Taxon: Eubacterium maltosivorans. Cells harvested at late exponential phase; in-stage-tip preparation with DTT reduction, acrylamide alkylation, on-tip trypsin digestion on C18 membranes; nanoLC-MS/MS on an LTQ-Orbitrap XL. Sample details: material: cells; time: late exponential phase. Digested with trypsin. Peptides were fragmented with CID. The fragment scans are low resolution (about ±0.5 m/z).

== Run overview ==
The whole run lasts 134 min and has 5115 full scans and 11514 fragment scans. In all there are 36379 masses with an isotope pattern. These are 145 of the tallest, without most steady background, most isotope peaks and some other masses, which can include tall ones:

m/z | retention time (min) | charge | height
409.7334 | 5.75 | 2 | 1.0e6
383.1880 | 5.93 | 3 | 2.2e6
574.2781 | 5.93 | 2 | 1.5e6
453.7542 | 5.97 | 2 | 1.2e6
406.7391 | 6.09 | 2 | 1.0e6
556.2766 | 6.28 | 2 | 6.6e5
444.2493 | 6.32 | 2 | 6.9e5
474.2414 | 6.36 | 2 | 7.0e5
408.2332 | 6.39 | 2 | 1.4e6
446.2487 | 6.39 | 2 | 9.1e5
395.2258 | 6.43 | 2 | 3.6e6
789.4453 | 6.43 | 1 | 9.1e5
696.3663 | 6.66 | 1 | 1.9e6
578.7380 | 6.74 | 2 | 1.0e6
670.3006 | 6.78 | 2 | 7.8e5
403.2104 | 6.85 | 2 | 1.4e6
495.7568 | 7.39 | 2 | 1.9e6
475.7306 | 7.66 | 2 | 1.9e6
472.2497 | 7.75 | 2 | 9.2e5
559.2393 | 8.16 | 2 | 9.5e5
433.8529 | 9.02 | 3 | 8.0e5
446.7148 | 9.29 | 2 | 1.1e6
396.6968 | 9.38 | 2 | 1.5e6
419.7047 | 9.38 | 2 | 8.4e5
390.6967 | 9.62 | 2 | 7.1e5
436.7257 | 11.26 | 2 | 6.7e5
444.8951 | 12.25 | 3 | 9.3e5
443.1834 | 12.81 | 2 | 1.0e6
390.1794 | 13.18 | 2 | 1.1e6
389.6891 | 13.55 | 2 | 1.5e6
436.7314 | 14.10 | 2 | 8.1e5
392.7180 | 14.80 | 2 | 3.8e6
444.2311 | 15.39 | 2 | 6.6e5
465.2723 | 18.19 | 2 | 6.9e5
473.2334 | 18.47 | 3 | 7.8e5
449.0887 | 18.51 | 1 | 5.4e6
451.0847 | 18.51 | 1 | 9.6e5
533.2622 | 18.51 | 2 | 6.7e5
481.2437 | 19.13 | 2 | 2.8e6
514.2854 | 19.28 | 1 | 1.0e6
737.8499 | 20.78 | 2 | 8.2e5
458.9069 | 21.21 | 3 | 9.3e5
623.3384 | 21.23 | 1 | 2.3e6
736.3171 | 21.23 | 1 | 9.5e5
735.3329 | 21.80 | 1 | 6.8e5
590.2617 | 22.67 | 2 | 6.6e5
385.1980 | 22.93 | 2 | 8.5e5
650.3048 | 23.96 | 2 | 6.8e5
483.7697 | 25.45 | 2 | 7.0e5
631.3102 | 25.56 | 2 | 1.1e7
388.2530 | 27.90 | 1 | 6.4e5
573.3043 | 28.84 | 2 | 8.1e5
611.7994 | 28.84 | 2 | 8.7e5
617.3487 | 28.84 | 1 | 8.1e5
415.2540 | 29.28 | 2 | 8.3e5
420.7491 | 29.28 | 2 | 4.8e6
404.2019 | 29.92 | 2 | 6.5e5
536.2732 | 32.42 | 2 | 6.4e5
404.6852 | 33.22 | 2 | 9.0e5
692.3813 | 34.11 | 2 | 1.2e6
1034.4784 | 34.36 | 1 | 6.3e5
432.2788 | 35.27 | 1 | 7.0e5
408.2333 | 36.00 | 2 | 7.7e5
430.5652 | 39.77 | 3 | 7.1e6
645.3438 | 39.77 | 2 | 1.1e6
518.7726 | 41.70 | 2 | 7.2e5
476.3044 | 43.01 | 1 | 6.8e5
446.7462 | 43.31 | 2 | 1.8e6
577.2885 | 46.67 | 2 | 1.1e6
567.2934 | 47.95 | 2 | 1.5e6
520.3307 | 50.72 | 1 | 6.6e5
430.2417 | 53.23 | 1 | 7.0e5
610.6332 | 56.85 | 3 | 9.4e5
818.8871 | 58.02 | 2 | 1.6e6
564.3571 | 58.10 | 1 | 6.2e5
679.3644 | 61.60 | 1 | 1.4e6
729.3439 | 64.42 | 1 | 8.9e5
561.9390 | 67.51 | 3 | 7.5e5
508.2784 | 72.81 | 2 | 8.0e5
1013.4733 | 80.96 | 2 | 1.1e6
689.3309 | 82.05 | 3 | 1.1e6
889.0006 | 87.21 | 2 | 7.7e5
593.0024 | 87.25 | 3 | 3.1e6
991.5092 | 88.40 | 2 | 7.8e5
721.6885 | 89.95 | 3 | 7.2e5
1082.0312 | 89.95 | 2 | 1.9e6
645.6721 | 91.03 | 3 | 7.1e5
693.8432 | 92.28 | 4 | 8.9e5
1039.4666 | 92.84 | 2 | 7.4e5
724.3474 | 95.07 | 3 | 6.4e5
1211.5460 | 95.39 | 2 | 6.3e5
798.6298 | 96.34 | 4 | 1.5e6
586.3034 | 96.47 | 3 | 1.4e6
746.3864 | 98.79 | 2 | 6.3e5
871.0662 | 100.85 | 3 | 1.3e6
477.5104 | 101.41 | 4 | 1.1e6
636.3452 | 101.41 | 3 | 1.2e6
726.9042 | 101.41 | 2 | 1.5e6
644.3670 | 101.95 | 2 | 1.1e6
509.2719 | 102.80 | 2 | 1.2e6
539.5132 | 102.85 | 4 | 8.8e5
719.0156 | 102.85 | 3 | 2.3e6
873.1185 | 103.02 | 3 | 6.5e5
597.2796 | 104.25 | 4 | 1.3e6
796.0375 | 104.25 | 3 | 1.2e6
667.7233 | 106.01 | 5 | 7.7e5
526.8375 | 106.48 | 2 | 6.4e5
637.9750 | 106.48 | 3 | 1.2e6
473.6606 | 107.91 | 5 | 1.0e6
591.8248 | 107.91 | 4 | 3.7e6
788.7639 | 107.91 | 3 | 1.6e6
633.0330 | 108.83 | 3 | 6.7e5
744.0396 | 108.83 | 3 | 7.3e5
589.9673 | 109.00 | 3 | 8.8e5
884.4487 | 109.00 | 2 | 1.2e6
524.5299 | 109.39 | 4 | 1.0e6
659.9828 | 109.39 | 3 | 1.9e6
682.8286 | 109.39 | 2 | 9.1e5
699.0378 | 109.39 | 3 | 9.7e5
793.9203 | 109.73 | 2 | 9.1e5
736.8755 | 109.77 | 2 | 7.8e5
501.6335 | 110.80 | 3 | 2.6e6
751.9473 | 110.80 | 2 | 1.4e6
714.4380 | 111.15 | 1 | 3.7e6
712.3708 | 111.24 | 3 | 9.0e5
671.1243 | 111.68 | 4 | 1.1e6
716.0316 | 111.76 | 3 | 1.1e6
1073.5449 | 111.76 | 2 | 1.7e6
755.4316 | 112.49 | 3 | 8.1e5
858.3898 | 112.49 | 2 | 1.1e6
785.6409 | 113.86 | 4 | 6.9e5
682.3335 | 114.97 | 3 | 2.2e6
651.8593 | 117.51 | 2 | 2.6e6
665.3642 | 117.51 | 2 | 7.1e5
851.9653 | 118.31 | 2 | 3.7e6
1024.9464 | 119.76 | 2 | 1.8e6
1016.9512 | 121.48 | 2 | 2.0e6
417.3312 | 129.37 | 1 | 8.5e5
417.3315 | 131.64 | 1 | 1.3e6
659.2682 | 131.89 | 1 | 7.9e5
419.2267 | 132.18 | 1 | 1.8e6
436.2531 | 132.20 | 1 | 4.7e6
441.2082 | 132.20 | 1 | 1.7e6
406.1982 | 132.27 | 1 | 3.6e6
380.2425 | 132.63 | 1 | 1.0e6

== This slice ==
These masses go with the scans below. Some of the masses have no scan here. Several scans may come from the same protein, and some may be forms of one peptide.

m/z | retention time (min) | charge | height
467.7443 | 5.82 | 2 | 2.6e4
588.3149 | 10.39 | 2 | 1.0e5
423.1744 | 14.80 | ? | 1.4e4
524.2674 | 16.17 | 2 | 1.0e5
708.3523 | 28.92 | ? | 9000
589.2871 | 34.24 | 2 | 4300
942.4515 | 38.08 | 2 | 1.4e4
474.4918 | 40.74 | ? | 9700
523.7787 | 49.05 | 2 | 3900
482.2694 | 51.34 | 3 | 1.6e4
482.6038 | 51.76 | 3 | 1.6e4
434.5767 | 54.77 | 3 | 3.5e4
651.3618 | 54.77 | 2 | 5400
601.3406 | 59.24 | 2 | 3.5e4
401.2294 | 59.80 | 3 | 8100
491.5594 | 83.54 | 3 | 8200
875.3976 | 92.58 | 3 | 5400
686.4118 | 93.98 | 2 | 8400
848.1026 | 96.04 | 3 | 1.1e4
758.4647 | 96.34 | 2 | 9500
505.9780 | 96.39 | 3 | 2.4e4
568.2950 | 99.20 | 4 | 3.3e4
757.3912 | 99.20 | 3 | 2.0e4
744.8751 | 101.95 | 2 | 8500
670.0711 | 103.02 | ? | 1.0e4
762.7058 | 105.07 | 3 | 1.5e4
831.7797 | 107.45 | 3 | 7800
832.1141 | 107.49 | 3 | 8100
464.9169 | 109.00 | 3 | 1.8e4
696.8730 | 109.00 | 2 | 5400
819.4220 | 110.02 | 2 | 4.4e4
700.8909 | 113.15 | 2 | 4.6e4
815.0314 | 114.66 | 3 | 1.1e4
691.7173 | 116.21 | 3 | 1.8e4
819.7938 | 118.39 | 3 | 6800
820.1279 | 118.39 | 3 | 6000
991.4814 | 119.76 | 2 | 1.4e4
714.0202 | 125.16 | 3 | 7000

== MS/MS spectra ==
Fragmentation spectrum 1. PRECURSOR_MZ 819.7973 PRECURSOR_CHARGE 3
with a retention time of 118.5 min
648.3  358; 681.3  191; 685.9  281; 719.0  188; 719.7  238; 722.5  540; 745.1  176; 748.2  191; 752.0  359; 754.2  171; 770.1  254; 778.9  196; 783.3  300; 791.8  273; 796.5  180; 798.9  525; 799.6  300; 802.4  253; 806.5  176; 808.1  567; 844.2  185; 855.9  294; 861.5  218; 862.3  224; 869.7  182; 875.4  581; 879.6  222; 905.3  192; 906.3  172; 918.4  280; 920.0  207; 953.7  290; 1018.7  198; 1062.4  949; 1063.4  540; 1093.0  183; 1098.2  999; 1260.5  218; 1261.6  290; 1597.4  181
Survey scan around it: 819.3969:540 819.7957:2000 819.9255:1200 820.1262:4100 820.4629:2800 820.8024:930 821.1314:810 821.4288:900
Marked peaks:
- 648.3: y6
- 719.7: y7
- 748.2: b7
- 791.8: b15^2
- 798.9: y16^2
- 855.9: y17^2
- 875.4: y9
- 920.0: y18^2
- 1018.7: b20^2
- 1062.4: b21^2
- 1098.2: y22^2
Possible peptides:
1) VYAGNNEIPKVLNGLGVAIISTSK (good, 90%)
Source protein: Small ribosomal subunit protein uS8 (rpsH, A0A4P9CAB1)

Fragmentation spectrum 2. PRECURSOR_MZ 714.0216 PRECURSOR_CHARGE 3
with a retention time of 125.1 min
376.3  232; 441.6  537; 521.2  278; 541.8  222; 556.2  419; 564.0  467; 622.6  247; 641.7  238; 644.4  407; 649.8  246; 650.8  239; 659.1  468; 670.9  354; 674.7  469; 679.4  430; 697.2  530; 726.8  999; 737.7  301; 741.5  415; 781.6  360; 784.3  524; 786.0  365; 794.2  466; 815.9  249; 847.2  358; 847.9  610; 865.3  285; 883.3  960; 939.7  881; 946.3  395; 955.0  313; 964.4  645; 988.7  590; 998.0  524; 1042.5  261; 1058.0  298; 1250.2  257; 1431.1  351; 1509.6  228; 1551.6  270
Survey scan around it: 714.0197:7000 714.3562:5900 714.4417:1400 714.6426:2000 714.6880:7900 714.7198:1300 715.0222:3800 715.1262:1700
Marked peaks: none
Possible peptides: no peptide assigned

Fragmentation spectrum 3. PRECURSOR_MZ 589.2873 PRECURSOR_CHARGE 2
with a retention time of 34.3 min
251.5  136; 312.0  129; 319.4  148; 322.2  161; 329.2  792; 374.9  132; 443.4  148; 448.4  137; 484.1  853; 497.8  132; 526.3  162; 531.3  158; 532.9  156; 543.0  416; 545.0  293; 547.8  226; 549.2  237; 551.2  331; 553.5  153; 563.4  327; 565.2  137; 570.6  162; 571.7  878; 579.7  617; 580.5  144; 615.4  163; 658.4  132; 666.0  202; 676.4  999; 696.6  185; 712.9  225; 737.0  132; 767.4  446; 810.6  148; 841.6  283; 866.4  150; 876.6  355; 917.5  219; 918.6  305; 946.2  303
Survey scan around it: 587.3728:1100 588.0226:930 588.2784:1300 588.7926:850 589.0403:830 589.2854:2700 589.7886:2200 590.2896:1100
Marked peaks:
- 319.4: y3
- 448.4: y4
- 563.4: y5
- 615.4: b6
- 658.4: y6-H2O
- 676.4: y6
- 876.6: y8
Possible peptides:
1) DSVTVLDESGR (firm, 99%)
Source protein: Glutamine--fructose-6-phosphate aminotransferase [isomerizing] (glmS, A0A4P9CAF1)

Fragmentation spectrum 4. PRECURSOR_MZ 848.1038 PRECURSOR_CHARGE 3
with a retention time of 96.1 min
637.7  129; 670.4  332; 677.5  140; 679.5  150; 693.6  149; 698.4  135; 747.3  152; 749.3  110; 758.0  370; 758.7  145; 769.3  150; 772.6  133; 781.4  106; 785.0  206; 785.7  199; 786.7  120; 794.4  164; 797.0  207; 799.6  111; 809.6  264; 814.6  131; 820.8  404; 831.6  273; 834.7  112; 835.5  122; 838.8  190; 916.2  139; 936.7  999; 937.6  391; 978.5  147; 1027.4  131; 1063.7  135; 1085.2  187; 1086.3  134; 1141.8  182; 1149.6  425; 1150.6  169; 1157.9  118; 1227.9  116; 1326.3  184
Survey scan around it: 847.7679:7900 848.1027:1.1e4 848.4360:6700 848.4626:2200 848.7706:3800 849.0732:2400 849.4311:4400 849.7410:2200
Marked peaks:
- 670.4: y6
- 693.6: b12^2
- 749.3: b6
- 758.0: b13^2
- 797.0: y14^2
- 814.6: b14^2
- 936.7: b16^2
- 1027.4: y9
- 1085.2: b19^2
- 1149.6: b20^2
Possible peptides:
1) DRNLLHISHEGLELEDPSLEPK via the M+1 peak (firm, 99%)
Source protein: Argininosuccinate synthase (argG, A0A4P9C4Q6)

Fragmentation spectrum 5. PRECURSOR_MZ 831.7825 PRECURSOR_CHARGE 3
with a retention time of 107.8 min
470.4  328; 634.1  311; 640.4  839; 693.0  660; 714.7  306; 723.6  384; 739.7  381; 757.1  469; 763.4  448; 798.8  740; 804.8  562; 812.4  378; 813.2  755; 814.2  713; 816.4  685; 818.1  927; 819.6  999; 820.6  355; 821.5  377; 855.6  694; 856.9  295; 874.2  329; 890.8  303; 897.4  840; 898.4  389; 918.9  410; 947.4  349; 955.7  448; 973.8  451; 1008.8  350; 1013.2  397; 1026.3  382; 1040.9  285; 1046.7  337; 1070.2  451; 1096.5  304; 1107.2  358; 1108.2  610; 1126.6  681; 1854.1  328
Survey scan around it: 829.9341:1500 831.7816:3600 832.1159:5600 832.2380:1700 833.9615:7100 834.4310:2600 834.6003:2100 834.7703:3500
Marked peaks:
- 470.4: y4
- 640.4: y6
- 739.7: y7
- 763.4: b13^2
- 798.8: b14^2
- 890.8: y17^2
- 897.4: y9
- 898.4: y9 13C
- 955.7: b8
- 1013.2: y19^2
- 1040.9: b20^2
- 1126.6: y21^2
- 1854.1: b17
Possible peptides:
1) LKNLEDELEKEALAGTVGIGHTR (good, 90%)
Source protein: Glutamine--fructose-6-phosphate aminotransferase [isomerizing] (glmS, A0A4P9CAF1)

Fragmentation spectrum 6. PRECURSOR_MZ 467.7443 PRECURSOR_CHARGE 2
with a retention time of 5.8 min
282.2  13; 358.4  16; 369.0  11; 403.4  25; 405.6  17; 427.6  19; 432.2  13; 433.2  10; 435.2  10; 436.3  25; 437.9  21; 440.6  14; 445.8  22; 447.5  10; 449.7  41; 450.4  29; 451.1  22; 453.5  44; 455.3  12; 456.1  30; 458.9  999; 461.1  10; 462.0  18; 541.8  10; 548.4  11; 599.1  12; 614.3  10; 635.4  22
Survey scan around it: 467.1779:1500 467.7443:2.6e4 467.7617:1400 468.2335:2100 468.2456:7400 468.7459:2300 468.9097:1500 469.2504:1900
Marked peaks:
- 403.4: y8^2
- 458.9: parent-H2O^2
- 635.4: y6
Possible peptides:
1) EGLSDSAKK (firm, 98%)
Source protein: Methyltransferase domain-containing protein (CPZ25_009745, A0A4P9CA13)

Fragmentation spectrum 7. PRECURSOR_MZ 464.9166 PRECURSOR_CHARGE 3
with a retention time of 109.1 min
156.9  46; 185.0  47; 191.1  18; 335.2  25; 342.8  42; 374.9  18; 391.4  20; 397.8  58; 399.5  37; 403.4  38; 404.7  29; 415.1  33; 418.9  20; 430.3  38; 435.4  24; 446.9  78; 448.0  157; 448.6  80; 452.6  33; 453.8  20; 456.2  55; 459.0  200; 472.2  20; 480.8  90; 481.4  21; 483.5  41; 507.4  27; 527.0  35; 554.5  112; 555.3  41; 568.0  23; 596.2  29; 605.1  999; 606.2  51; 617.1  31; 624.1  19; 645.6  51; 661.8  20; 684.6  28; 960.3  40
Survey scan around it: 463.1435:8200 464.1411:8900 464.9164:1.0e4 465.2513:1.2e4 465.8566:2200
Marked peaks:
- 185.0: b2
- 342.8: y5^2
- 415.1: b4-H2O
- 480.8: y7^2
- 554.5: y8^2
- 596.2: b5
- 605.1: y9^2
- 960.3: y7
Possible peptides:
1) AITFYLPQFHR (firm, 99%)
Source protein: Methyltransferase domain-containing protein (CPZ25_009745, A0A4P9CA13)

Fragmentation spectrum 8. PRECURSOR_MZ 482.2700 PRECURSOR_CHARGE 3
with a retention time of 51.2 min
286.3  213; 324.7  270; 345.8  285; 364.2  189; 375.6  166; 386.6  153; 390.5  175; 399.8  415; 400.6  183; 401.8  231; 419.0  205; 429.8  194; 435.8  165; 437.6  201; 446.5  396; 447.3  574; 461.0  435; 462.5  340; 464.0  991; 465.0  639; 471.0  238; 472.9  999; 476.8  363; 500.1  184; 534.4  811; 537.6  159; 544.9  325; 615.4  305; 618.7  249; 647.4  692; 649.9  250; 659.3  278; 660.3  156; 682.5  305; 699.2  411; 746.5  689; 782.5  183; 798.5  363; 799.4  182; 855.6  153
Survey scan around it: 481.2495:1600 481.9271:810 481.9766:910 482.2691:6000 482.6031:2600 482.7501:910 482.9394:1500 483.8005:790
Marked peaks:
- 286.3: b5^2
- 399.8: b7^2
- 447.3: y4
- 500.1: b9^2
- 534.4: y5
- 647.4: y6
- 649.9: b12^2 or y12-H2O^2
- 659.3: y12^2
- 746.5: y7
- 798.5: b7
- 799.4: b7 13C
Possible peptides:
1) KDDIVQVISGKDK (firm, 99%)
Source protein: Large ribosomal subunit protein uL24 (rplX, A0A4P9C847)

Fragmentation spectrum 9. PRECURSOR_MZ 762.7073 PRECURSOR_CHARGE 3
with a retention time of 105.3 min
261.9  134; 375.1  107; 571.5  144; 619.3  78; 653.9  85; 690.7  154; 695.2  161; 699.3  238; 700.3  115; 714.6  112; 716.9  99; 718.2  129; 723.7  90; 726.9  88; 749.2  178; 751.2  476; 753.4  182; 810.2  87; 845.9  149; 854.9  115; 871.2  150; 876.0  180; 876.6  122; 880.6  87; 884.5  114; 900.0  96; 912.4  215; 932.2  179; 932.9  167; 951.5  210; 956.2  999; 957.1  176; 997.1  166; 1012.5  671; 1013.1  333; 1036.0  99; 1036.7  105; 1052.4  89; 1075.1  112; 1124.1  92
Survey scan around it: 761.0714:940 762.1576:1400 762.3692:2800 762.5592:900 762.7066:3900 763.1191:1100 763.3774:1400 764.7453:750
Marked peaks:
- 261.9: b2
- 375.1: b3
- 619.3: y5
- 854.9: y14^2
- 912.4: y15^2
- 956.2: y16^2
- 1012.5: y17^2
Possible peptides:
1) FNLSDYSEQILNKNEVDTR via the M+1 peak (fair, 75%)
Source protein: Methyltransferase domain-containing protein (CPZ25_009745, A0A4P9CA13), if the peptide is right

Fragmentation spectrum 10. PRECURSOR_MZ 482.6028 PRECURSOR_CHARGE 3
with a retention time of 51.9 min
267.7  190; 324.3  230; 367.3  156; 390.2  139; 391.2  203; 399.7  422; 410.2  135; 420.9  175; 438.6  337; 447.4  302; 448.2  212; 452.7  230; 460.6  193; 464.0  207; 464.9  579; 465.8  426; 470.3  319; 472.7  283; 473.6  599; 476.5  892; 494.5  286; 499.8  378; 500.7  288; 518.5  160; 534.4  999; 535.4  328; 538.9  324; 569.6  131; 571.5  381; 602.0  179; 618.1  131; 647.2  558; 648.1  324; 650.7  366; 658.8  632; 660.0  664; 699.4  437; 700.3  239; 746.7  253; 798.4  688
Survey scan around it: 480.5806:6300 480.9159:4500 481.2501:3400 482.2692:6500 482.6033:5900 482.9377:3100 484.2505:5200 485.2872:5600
Marked peaks:
- 267.7: y5^2
- 324.3: y6^2
- 390.2: y3
- 399.7: b7^2
- 447.4: y4
- 476.5: parent-H2O^3
- 499.8: b9^2
- 534.4: y5
- 535.4: y5 13C
- 571.5: b5
- 658.8: y12^2
- 699.4: b6
- 700.3: b6 13C
- 746.7: y7
- 798.4: b7
Possible peptides:
1) KDDIVQVISGKDK via the M+1 peak (good, 90%)
Source protein: Large ribosomal subunit protein uL24 (rplX, A0A4P9C847)

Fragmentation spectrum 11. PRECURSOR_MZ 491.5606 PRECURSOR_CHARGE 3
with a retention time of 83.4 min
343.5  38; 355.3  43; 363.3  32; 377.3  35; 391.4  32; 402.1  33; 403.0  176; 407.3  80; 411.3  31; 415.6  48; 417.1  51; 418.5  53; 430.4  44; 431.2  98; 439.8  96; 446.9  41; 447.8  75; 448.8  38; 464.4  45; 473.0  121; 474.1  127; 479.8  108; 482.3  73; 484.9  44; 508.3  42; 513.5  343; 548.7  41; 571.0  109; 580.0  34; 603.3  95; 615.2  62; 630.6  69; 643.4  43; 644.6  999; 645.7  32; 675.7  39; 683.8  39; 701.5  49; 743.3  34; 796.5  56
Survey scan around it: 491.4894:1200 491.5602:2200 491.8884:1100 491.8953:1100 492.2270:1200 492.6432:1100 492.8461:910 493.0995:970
Marked peaks:
- 439.8: y7^2
- 513.5: y8^2
- 571.0: y9^2
- 644.6: y10^2
Possible peptides:
1) ANFDFDDFPKEK (fair, 70%)
Source protein: Methyltransferase domain-containing protein (CPZ25_009745, A0A4P9CA13), if the peptide is right

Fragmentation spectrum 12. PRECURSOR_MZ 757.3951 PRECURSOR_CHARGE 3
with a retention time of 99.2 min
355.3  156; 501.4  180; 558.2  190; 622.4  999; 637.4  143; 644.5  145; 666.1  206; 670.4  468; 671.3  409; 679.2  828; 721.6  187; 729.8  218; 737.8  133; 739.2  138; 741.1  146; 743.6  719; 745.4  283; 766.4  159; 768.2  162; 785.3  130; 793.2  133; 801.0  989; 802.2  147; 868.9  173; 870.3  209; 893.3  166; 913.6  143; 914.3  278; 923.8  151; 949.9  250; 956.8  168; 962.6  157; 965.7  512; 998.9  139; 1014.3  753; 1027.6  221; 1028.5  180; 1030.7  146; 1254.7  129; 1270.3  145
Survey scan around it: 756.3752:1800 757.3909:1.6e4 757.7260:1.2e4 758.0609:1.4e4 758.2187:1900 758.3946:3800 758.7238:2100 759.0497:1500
Marked peaks:
- 355.3: y3-H2O
- 501.4: b9^2
- 558.2: b10^2
- 622.4: b11^2
- 670.4: y6
- 679.2: b12^2
- 743.6: b13^2
- 785.3: y7
- 801.0: b14^2
- 893.3: b16^2
- 914.3: y8
- 949.9: b17^2
- 965.7: y17^2
- 1014.3: b18^2
- 1027.6: y9
- 1028.5: y9 13C
Possible peptides:
1) NLLHISHEGLELEDPSLEPK (firm, 99%)
Source protein: Argininosuccinate synthase (argG, A0A4P9C4Q6)

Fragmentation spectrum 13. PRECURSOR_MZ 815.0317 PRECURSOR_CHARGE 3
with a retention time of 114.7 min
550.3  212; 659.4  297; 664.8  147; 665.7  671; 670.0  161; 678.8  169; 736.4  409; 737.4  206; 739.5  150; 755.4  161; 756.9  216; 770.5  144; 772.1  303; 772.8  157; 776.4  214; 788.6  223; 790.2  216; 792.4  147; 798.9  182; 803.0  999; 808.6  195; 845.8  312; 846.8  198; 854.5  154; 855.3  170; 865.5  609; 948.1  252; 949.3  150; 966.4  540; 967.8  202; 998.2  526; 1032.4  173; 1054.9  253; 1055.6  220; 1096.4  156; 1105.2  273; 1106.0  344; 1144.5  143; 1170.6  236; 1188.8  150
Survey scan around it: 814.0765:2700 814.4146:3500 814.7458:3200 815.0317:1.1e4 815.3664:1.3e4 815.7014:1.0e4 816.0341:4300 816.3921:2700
Marked peaks:
- 550.3: y5
- 665.7: b11^2
- 678.8: y12^2
- 736.4: y6
- 737.4: y6 13C
- 739.5: b12^2
- 772.1: y13^2
- 790.2: b13^2
- 854.5: b14^2
- 865.5: y7
- 966.4: y8
- 998.2: b16^2
- 1054.9: b17^2
- 1144.5: b9
- 1170.6: y10
Possible peptides:
1) IKENDDWWGEGFTEWTNTSK (firm, 99%)
Source protein: Methyltransferase domain-containing protein (CPZ25_009745, A0A4P9CA13)

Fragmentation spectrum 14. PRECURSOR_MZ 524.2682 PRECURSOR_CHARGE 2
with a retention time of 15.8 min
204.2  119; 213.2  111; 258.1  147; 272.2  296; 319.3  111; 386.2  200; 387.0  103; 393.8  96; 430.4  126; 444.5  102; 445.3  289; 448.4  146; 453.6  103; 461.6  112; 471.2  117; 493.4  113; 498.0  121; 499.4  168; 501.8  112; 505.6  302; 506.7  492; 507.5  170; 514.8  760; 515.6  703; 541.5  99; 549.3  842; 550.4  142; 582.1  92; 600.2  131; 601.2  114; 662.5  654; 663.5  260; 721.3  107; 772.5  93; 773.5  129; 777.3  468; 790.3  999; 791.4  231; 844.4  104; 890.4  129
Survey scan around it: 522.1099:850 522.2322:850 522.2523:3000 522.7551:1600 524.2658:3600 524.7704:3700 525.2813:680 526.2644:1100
Marked peaks:
- 204.2: y2
- 258.1: b3
- 319.3: y3
- 386.2: b4
- 445.3: y8^2
- 448.4: y4
- 499.4: b5
- 514.8: parent-H2O^2
- 549.3: y5
- 550.4: y5 13C
- 600.2: b6
- 662.5: y6
- 663.5: y6 13C
- 772.5: y7-H2O
- 773.5: y7-NH3
- 790.3: y7
- 791.4: y7 13C
- 844.4: b8
Possible peptides:
1) TGVQITEDGK (firm, 99%)
Source protein: Large ribosomal subunit protein uL24 (rplX, A0A4P9C847)

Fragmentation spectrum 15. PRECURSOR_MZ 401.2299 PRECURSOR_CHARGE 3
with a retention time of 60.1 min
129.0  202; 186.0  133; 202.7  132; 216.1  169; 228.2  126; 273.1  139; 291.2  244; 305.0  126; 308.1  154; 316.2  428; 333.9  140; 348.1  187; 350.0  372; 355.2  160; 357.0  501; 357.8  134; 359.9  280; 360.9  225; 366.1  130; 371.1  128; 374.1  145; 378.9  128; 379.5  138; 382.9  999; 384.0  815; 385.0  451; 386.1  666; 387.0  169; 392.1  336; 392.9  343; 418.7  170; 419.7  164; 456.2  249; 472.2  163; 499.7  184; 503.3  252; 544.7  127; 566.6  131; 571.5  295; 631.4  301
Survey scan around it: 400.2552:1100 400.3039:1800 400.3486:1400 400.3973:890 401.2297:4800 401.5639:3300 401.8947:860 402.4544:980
Compared with scan 8, the neutral mass is about 243.12 Da lighter. Shared peaks include scan 8's b9^2. Shifted by that mass: scan 8's y5 to 291.2 (y3 here), y7 to 503.3 (y5 here).
Marked peaks:
- 202.7: y4^2
- 216.1: a2
- 291.2: y3
- 316.2: y6^2
- 350.0: b6^2
- 456.2: b8^2
- 499.7: b9^2
- 503.3: y5
- 631.4: y6
Possible peptides:
1) KDDIVQVISGK (firm, 99%)
Source protein: Large ribosomal subunit protein uL24 (rplX, A0A4P9C847)

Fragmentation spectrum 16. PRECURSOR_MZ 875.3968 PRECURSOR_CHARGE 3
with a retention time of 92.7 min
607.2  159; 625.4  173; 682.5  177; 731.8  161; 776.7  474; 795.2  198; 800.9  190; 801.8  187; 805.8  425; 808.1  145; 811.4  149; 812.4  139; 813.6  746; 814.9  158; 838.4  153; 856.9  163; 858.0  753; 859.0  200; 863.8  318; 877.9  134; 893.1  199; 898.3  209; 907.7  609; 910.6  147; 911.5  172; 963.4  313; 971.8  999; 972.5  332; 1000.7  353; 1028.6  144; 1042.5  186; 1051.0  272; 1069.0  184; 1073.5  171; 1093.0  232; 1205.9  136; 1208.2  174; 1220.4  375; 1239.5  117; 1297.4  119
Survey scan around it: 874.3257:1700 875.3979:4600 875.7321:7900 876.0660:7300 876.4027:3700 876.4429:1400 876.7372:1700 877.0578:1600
Marked peaks:
- 625.4: y5
- 682.5: y6
- 731.8: y12^2
- 776.7: b14^2
- 811.4: y7
- 838.4: b8-NH3
- 858.0: b15^2
- 907.7: b16^2
- 910.6: y8
- 971.8: b17^2
- 1000.7: b18^2
- 1051.0: y18^2 or b19^2
- 1073.5: y9
- 1220.4: y21^2
- 1239.5: b22^2
Possible peptides:
1) NAPIQESDHGIEMEYVEGTTFEK (good, 90%)
Source protein: Methyltransferase domain-containing protein (CPZ25_009745, A0A4P9CA13)

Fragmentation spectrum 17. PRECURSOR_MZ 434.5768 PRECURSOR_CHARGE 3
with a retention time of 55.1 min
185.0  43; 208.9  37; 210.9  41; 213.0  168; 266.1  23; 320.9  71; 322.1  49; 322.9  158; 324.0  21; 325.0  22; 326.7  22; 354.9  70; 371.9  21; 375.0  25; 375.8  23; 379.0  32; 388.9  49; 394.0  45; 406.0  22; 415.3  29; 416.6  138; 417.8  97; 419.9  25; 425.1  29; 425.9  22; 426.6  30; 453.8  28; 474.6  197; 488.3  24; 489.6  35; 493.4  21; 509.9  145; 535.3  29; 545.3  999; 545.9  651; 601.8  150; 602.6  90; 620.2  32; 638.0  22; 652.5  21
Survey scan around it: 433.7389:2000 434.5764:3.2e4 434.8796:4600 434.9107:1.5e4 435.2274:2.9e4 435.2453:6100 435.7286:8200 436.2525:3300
Marked peaks:
- 213.0: b2
- 474.6: y8^2
- 509.9: y9^2
- 545.3: y10^2
- 601.8: y11^2
Possible peptides:
1) VLAAFPDEGKVR (good, 90%)
Source protein: Large ribosomal subunit protein uL24 (rplX, A0A4P9C847)

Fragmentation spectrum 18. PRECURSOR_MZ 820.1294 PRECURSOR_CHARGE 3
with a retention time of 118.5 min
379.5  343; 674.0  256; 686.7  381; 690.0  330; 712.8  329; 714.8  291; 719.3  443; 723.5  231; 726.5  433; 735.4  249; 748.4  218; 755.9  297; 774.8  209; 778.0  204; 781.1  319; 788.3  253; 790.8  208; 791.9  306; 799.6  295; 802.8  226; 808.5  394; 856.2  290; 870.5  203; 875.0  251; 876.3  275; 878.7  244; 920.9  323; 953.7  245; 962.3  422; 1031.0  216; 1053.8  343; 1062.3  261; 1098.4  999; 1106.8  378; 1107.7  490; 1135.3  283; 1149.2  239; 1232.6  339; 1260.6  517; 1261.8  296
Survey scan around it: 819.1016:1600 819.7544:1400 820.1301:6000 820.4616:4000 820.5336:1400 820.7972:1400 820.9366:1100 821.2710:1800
Marked peaks:
- 686.7: y14^2
- 690.0: y20^3
- 719.3: y7
- 748.4: b7
- 799.6: y16^2
- 856.2: y17^2
- 870.5: b17^2
- 920.9: y18^2
- 953.7: b19-H2O^2
- 962.3: b19^2
- 1053.8: b21-H2O^2
- 1098.4: y22^2
Possible peptides:
1) VYAGNNEIPKVLN[Deamidated]GLGVAIISTSK (speculative, 35%)
2) VYAGNNEIPKVLNGLGVAIISTSK via the M+1 peak (speculative, 15%)
Deamidation and a 13C precursor both add about 1 Da.
Source protein: Small ribosomal subunit protein uS8 (rpsH, A0A4P9CAB1), if the peptide is right

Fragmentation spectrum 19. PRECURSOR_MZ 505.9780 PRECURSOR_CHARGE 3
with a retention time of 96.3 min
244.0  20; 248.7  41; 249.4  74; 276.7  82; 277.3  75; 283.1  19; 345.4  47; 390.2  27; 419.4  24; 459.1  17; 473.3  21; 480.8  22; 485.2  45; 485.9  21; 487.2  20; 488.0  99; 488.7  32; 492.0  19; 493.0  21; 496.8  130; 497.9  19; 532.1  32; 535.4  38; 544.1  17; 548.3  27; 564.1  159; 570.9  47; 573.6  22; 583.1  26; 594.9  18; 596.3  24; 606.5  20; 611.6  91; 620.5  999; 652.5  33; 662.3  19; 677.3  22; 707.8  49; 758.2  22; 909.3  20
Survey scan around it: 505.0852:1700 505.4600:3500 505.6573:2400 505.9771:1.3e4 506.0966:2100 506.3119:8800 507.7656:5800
Marked peaks:
- 277.3: b2
- 390.2: b3
- 488.0: b9^2
- 535.4: y10^2
- 548.3: b5
- 564.1: y11^2
- 611.6: y12-H2O^2
- 620.5: y12^2
Possible peptides:
1) YLLGTSLARPLIAK (good, 90%)
Source protein: Argininosuccinate synthase (argG, A0A4P9C4Q6)

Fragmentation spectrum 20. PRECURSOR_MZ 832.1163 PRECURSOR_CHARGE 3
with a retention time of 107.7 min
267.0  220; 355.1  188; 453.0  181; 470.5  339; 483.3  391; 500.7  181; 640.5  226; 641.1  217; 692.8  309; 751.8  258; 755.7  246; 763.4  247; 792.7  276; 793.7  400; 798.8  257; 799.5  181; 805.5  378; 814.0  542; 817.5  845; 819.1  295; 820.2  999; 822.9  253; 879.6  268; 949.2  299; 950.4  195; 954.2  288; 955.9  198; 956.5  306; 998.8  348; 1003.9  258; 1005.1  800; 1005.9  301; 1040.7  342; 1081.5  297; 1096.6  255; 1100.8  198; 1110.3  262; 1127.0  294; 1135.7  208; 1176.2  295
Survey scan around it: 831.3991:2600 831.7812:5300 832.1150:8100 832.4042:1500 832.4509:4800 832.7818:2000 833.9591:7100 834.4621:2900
Marked peaks:
- 470.5: y4
- 640.5: y6
- 763.4: b13^2
- 798.8: b14^2
- 879.6: y9-H2O
- 955.9: b18^2
- 1081.5: y11
- 1100.8: b21-H2O^2
- 1127.0: y21^2
Possible peptides:
1) LKNLEDELEKEALAGTVGIGHTR via the M+1 peak (tentative, 55%)
2) LKN[Deamidated]LEDELEKEALAGTVGIGHTR (speculative, 10%)
Deamidation and a 13C precursor both add about 1 Da.
Source protein: Glutamine--fructose-6-phosphate aminotransferase [isomerizing] (glmS, A0A4P9CAF1), if the peptide is right

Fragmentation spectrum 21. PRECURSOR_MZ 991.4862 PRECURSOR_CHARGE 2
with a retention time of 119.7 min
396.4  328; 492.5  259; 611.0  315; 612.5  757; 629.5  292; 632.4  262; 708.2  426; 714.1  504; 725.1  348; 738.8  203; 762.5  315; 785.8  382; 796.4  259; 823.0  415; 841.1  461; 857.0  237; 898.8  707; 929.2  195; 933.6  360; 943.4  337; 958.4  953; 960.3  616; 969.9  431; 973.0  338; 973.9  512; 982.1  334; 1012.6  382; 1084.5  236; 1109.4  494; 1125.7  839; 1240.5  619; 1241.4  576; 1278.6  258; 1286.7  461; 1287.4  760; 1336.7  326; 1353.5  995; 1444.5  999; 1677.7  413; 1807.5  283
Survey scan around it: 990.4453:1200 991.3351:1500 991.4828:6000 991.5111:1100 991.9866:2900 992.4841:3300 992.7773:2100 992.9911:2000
Marked peaks:
- 492.5: y4
- 629.5: b6
- 762.5: y14^2
- 898.8: y8
- 1012.6: y9
- 1084.5: b10
- 1125.7: y10
- 1240.5: y11
- 1241.4: y11 13C
- 1286.7: b12
- 1353.5: y12
Possible peptides:
1) NSQEGILDLNSDGFGFLR (firm, 99%)
Source protein: Transcription termination factor Rho (rho, A0A4P9CEK1)

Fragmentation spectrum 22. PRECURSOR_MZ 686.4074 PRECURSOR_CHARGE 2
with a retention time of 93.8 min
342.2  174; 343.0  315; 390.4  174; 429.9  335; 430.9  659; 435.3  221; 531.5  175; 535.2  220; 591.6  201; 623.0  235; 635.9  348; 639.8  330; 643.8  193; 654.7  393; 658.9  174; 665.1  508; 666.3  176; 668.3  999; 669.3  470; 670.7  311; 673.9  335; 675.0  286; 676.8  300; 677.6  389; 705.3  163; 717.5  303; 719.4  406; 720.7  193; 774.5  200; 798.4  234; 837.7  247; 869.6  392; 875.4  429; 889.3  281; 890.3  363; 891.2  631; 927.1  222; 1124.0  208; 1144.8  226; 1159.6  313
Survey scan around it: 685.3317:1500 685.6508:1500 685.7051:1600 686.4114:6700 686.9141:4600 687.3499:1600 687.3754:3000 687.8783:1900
Marked peaks:
- 535.2: y5
- 677.6: parent-H2O^2
- 719.4: y7
- 837.7: b9
- 875.4: y9
- 1159.6: y12
Possible peptides:
1) VLNGLGVAIISTSK (good, 90%)
Source protein: Small ribosomal subunit protein uS8 (rpsH, A0A4P9CAB1)

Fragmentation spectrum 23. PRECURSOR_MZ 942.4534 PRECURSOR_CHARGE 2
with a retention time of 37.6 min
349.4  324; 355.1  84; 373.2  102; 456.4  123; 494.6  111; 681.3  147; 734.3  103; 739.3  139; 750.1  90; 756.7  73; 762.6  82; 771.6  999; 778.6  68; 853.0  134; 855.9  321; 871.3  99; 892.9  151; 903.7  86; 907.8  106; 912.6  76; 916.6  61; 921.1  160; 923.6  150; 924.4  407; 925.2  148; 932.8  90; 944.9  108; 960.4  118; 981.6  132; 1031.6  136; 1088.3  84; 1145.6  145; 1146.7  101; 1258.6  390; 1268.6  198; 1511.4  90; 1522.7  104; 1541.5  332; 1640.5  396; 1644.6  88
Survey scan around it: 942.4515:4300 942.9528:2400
Marked peaks: none
Possible peptides: no confident match

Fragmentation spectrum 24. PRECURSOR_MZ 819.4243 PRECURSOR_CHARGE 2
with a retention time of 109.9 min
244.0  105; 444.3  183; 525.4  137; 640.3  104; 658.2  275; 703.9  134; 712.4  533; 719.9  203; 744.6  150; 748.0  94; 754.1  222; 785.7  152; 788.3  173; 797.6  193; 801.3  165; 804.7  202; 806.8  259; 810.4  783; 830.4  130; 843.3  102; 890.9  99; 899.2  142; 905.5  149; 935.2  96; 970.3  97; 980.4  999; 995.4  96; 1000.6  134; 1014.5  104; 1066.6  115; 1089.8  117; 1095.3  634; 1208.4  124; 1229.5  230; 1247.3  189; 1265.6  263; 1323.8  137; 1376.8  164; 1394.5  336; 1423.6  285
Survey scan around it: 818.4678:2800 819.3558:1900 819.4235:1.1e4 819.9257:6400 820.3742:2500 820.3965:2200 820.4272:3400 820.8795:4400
Marked peaks:
- 244.0: y2
- 640.3: b7-H2O
- 658.2: b7
- 712.4: y13^2
- 754.1: y6
- 810.4: parent-H2O^2
- 980.4: y8
- 1095.3: y9
- 1208.4: y10
- 1229.5: b12-H2O
- 1247.3: b12
- 1265.6: y11
- 1394.5: b13
- 1423.6: y13
Possible peptides:
1) TLTGGLDPESLYFPK (firm, 99%)
Source protein: Transcription termination factor Rho (rho, A0A4P9CEK1)

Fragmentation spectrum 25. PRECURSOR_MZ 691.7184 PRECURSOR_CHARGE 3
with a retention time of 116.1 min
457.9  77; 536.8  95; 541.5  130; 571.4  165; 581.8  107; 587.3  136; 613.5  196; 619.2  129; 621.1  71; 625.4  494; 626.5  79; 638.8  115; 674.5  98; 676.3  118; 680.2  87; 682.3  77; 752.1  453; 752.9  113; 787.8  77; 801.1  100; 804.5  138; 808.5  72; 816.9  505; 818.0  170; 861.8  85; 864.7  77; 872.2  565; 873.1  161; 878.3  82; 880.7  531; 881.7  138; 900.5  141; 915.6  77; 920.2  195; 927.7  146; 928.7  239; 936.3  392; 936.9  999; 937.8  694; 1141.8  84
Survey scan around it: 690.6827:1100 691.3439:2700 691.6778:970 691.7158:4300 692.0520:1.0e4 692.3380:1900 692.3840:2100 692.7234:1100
Marked peaks:
- 571.4: b5 or b10^2
- 587.3: y10^2
- 625.4: y16^3
- 676.3: y6
- 752.1: y13^2
- 804.5: y7
- 816.9: y14^2
- 878.3: b15^2
- 880.7: y15^2
- 900.5: b8
- 915.6: y8-NH3
- 936.9: y16^2
- 1141.8: b10
Possible peptides:
1) SLLQETLDKIQKIDETAK (firm, 99%)
Source protein: Nicotinate-nucleotide--dimethylbenzimidazole phosphoribosyltransferase (cobT, A0A4P9CBV6)

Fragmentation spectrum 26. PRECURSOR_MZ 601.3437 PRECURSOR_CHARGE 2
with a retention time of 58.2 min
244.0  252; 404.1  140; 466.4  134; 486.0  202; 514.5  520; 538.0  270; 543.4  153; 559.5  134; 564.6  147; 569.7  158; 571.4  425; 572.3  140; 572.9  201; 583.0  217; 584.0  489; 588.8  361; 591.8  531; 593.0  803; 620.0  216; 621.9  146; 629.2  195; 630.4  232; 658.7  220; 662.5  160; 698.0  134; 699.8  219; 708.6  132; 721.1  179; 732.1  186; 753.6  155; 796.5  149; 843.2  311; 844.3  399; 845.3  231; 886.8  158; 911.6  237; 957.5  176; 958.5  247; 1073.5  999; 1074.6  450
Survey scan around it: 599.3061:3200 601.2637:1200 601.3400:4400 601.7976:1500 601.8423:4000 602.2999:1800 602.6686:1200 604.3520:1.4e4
Marked peaks:
- 244.0: b2
- 404.1: y4
- 571.4: b5
- 572.3: b5 13C
- 843.2: y8
- 911.6: b8
- 958.5: y9
- 1073.5: y10
- 1074.6: y10 13C
Possible peptides:
1) KDDIVQVISGK (firm, 99%)
Source protein: Large ribosomal subunit protein uL24 (rplX, A0A4P9C847)

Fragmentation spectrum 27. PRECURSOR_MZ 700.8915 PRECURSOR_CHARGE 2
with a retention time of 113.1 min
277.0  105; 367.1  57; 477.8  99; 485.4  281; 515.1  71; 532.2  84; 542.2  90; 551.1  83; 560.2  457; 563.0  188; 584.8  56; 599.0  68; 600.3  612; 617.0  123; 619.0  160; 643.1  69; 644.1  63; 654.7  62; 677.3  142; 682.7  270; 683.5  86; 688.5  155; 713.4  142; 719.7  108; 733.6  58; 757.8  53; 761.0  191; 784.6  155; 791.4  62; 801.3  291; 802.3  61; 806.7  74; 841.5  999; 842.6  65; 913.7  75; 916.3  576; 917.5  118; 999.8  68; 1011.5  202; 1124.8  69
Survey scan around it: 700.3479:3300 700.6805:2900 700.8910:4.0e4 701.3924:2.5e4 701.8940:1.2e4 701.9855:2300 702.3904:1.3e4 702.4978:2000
Marked peaks:
- 277.0: b2
- 477.8: y9^2
- 485.4: y4
- 532.2: a5
- 542.2: b5-H2O
- 560.2: b5
- 563.0: y11^2
- 600.3: y5
- 688.5: b7
- 713.4: y6
- 784.6: y7
- 801.3: b8
- 802.3: b8 13C
- 841.5: y8
- 842.6: y8 13C
- 916.3: b9
- 1011.5: y10
- 1124.8: y11
Possible peptides:
1) FELGIGALDPQLK (firm, 99%)
Source protein: Argininosuccinate synthase (argG, A0A4P9C4Q6)

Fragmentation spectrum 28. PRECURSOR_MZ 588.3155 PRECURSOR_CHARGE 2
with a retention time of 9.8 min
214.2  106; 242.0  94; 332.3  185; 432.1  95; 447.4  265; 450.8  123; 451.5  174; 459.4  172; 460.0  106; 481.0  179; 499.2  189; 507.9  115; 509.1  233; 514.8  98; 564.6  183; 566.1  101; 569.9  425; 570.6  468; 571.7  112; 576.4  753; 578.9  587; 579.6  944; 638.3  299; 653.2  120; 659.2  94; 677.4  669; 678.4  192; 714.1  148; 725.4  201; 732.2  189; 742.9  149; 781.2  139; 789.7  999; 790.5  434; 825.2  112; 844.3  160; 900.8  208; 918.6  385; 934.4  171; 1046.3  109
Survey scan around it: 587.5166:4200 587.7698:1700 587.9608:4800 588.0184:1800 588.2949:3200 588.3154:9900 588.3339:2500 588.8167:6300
Against scan 14, the neutral mass is about 128.09 Da heavier. The peaks in common include scan 14's b5 and b8. Moved by the same mass: scan 14's y2 to 332.3 (y3 here), y3 to 447.4 (y4 here), y4 to 576.4 (y5 here), y5 to 677.4 (y6 here), y6 to 790.5 (y7 here).
Marked peaks:
- 332.3: y3
- 447.4: y4
- 460.0: y8^2
- 499.2: b5
- 576.4: y5
- 579.6: parent-H2O^2
- 677.4: y6
- 678.4: y6 13C
- 790.5: y7
- 844.3: b8
- 918.6: y8
Possible peptides:
1) TGVQITEDGKK (firm, 99%)
Source protein: Large ribosomal subunit protein uL24 (rplX, A0A4P9C847)

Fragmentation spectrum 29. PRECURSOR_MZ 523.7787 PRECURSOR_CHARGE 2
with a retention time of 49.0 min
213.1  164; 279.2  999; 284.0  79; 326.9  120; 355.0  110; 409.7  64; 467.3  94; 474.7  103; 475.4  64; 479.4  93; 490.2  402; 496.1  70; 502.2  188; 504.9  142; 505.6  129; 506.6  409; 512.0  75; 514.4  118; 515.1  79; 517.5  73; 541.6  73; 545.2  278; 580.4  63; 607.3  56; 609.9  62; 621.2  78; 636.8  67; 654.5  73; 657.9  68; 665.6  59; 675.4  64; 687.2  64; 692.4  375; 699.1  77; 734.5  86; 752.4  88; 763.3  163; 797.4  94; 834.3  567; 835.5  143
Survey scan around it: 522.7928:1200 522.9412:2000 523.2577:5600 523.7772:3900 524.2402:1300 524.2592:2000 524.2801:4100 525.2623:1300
Marked peaks:
- 213.1: b2
- 284.0: b3
- 355.0: b4
- 474.7: y9^2
- 502.2: b5
- 545.2: y5
- 692.4: y6
- 763.3: y7
- 834.3: y8
- 835.5: y8 13C
Possible peptides:
1) VLAAFPDEGK (firm, 99%)
Source protein: Large ribosomal subunit protein uL24 (rplX, A0A4P9C847)

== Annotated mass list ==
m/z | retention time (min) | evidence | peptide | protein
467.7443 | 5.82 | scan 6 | EGLSDSAKK | Methyltransferase domain-containing protein (A0A4P9CA13)
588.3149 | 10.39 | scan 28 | TGVQITEDGKK | rplX
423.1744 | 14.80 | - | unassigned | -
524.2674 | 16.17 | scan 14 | TGVQITEDGK | rplX
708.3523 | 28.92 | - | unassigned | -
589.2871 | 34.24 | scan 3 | DSVTVLDESGR | glmS
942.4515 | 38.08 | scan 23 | unassigned | -
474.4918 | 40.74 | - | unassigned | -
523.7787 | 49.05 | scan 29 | VLAAFPDEGK | rplX
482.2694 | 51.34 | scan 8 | KDDIVQVISGKDK | rplX
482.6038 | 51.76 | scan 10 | KDDIVQVISGKDK via the M+1 peak | rplX
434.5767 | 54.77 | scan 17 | VLAAFPDEGKVR | rplX
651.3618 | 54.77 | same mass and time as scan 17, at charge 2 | VLAAFPDEGKVR | rplX
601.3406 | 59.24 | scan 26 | KDDIVQVISGK | rplX
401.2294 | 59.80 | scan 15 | KDDIVQVISGK | rplX
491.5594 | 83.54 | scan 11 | ANFDFDDFPKEK (uncertain) | Methyltransferase domain-containing protein (A0A4P9CA13), if the peptide is right
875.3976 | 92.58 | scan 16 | NAPIQESDHGIEMEYVEGTTFEK | Methyltransferase domain-containing protein (A0A4P9CA13)
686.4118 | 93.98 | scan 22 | VLNGLGVAIISTSK | rpsH
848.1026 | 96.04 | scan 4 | DRNLLHISHEGLELEDPSLEPK via the M+1 peak | argG
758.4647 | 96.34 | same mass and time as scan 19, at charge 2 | YLLGTSLARPLIAK | argG
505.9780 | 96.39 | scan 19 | YLLGTSLARPLIAK | argG
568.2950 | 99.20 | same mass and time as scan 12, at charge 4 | NLLHISHEGLELEDPSLEPK | argG
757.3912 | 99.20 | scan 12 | NLLHISHEGLELEDPSLEPK | argG
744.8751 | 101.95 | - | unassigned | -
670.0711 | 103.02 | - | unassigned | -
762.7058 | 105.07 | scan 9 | FNLSDYSEQILNKNEVDTR via the M+1 peak (uncertain) | Methyltransferase domain-containing protein (A0A4P9CA13), if the peptide is right
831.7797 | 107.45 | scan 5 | LKNLEDELEKEALAGTVGIGHTR | glmS
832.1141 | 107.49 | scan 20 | LKNLEDELEKEALAGTVGIGHTR via the M+1 peak (uncertain) | glmS, if the peptide is right
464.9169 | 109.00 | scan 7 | AITFYLPQFHR | Methyltransferase domain-containing protein (A0A4P9CA13)
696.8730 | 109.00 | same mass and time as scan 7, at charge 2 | AITFYLPQFHR | Methyltransferase domain-containing protein (A0A4P9CA13)
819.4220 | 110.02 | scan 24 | TLTGGLDPESLYFPK | rho
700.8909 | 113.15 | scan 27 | FELGIGALDPQLK | argG
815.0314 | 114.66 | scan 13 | IKENDDWWGEGFTEWTNTSK | Methyltransferase domain-containing protein (A0A4P9CA13)
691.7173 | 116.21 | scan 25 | SLLQETLDKIQKIDETAK | cobT
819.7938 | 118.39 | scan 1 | VYAGNNEIPKVLNGLGVAIISTSK | rpsH
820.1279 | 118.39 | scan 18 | VYAGNNEIPKVLN[Deamidated]GLGVAIISTSK (only a guess) | rpsH, if the peptide is right
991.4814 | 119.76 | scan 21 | NSQEGILDLNSDGFGFLR | rho
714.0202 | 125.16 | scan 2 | unassigned | -

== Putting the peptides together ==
- Scans 1 and 22: 2 peptides of Small ribosomal subunit protein uS8 (rpsH, A0A4P9CAB1). These scans cover residues 87-110 of its 132 residues. Scan 18 may belong here too.
- Scans 3 and 5: 2 peptides of Glutamine--fructose-6-phosphate aminotransferase [isomerizing] (glmS, A0A4P9CAF1). These scans cover residues 52-74 and 218-228 of its 608 residues. Scan 20 may belong here too.
- Scans 4, 12, 19 and 27: 4 peptides of Argininosuccinate synthase (argG, A0A4P9C4Q6). These scans cover residues 87-100, 128-140 and 178-199 of its 413 residues.
- Scans 6, 7, 13 and 16: 4 peptides of Methyltransferase domain-containing protein (CPZ25_009745, A0A4P9CA13). These scans cover residues 339-347, 365-387 and 822-852 of its 1697 residues. Scans 9 and 11 may belong here too.
- Scans 8, 10, 14, 15, 17, 26, 28 and 29: 6 peptides of Large ribosomal subunit protein uL24 (rplX, A0A4P9C847). These scans cover residues 9-21, 27-38 and 85-95 of its 108 residues.
- Scans 21 and 24: 2 peptides of Transcription termination factor Rho (rho, A0A4P9CEK1). These scans cover residues 249-266 and 479-493 of its 617 residues.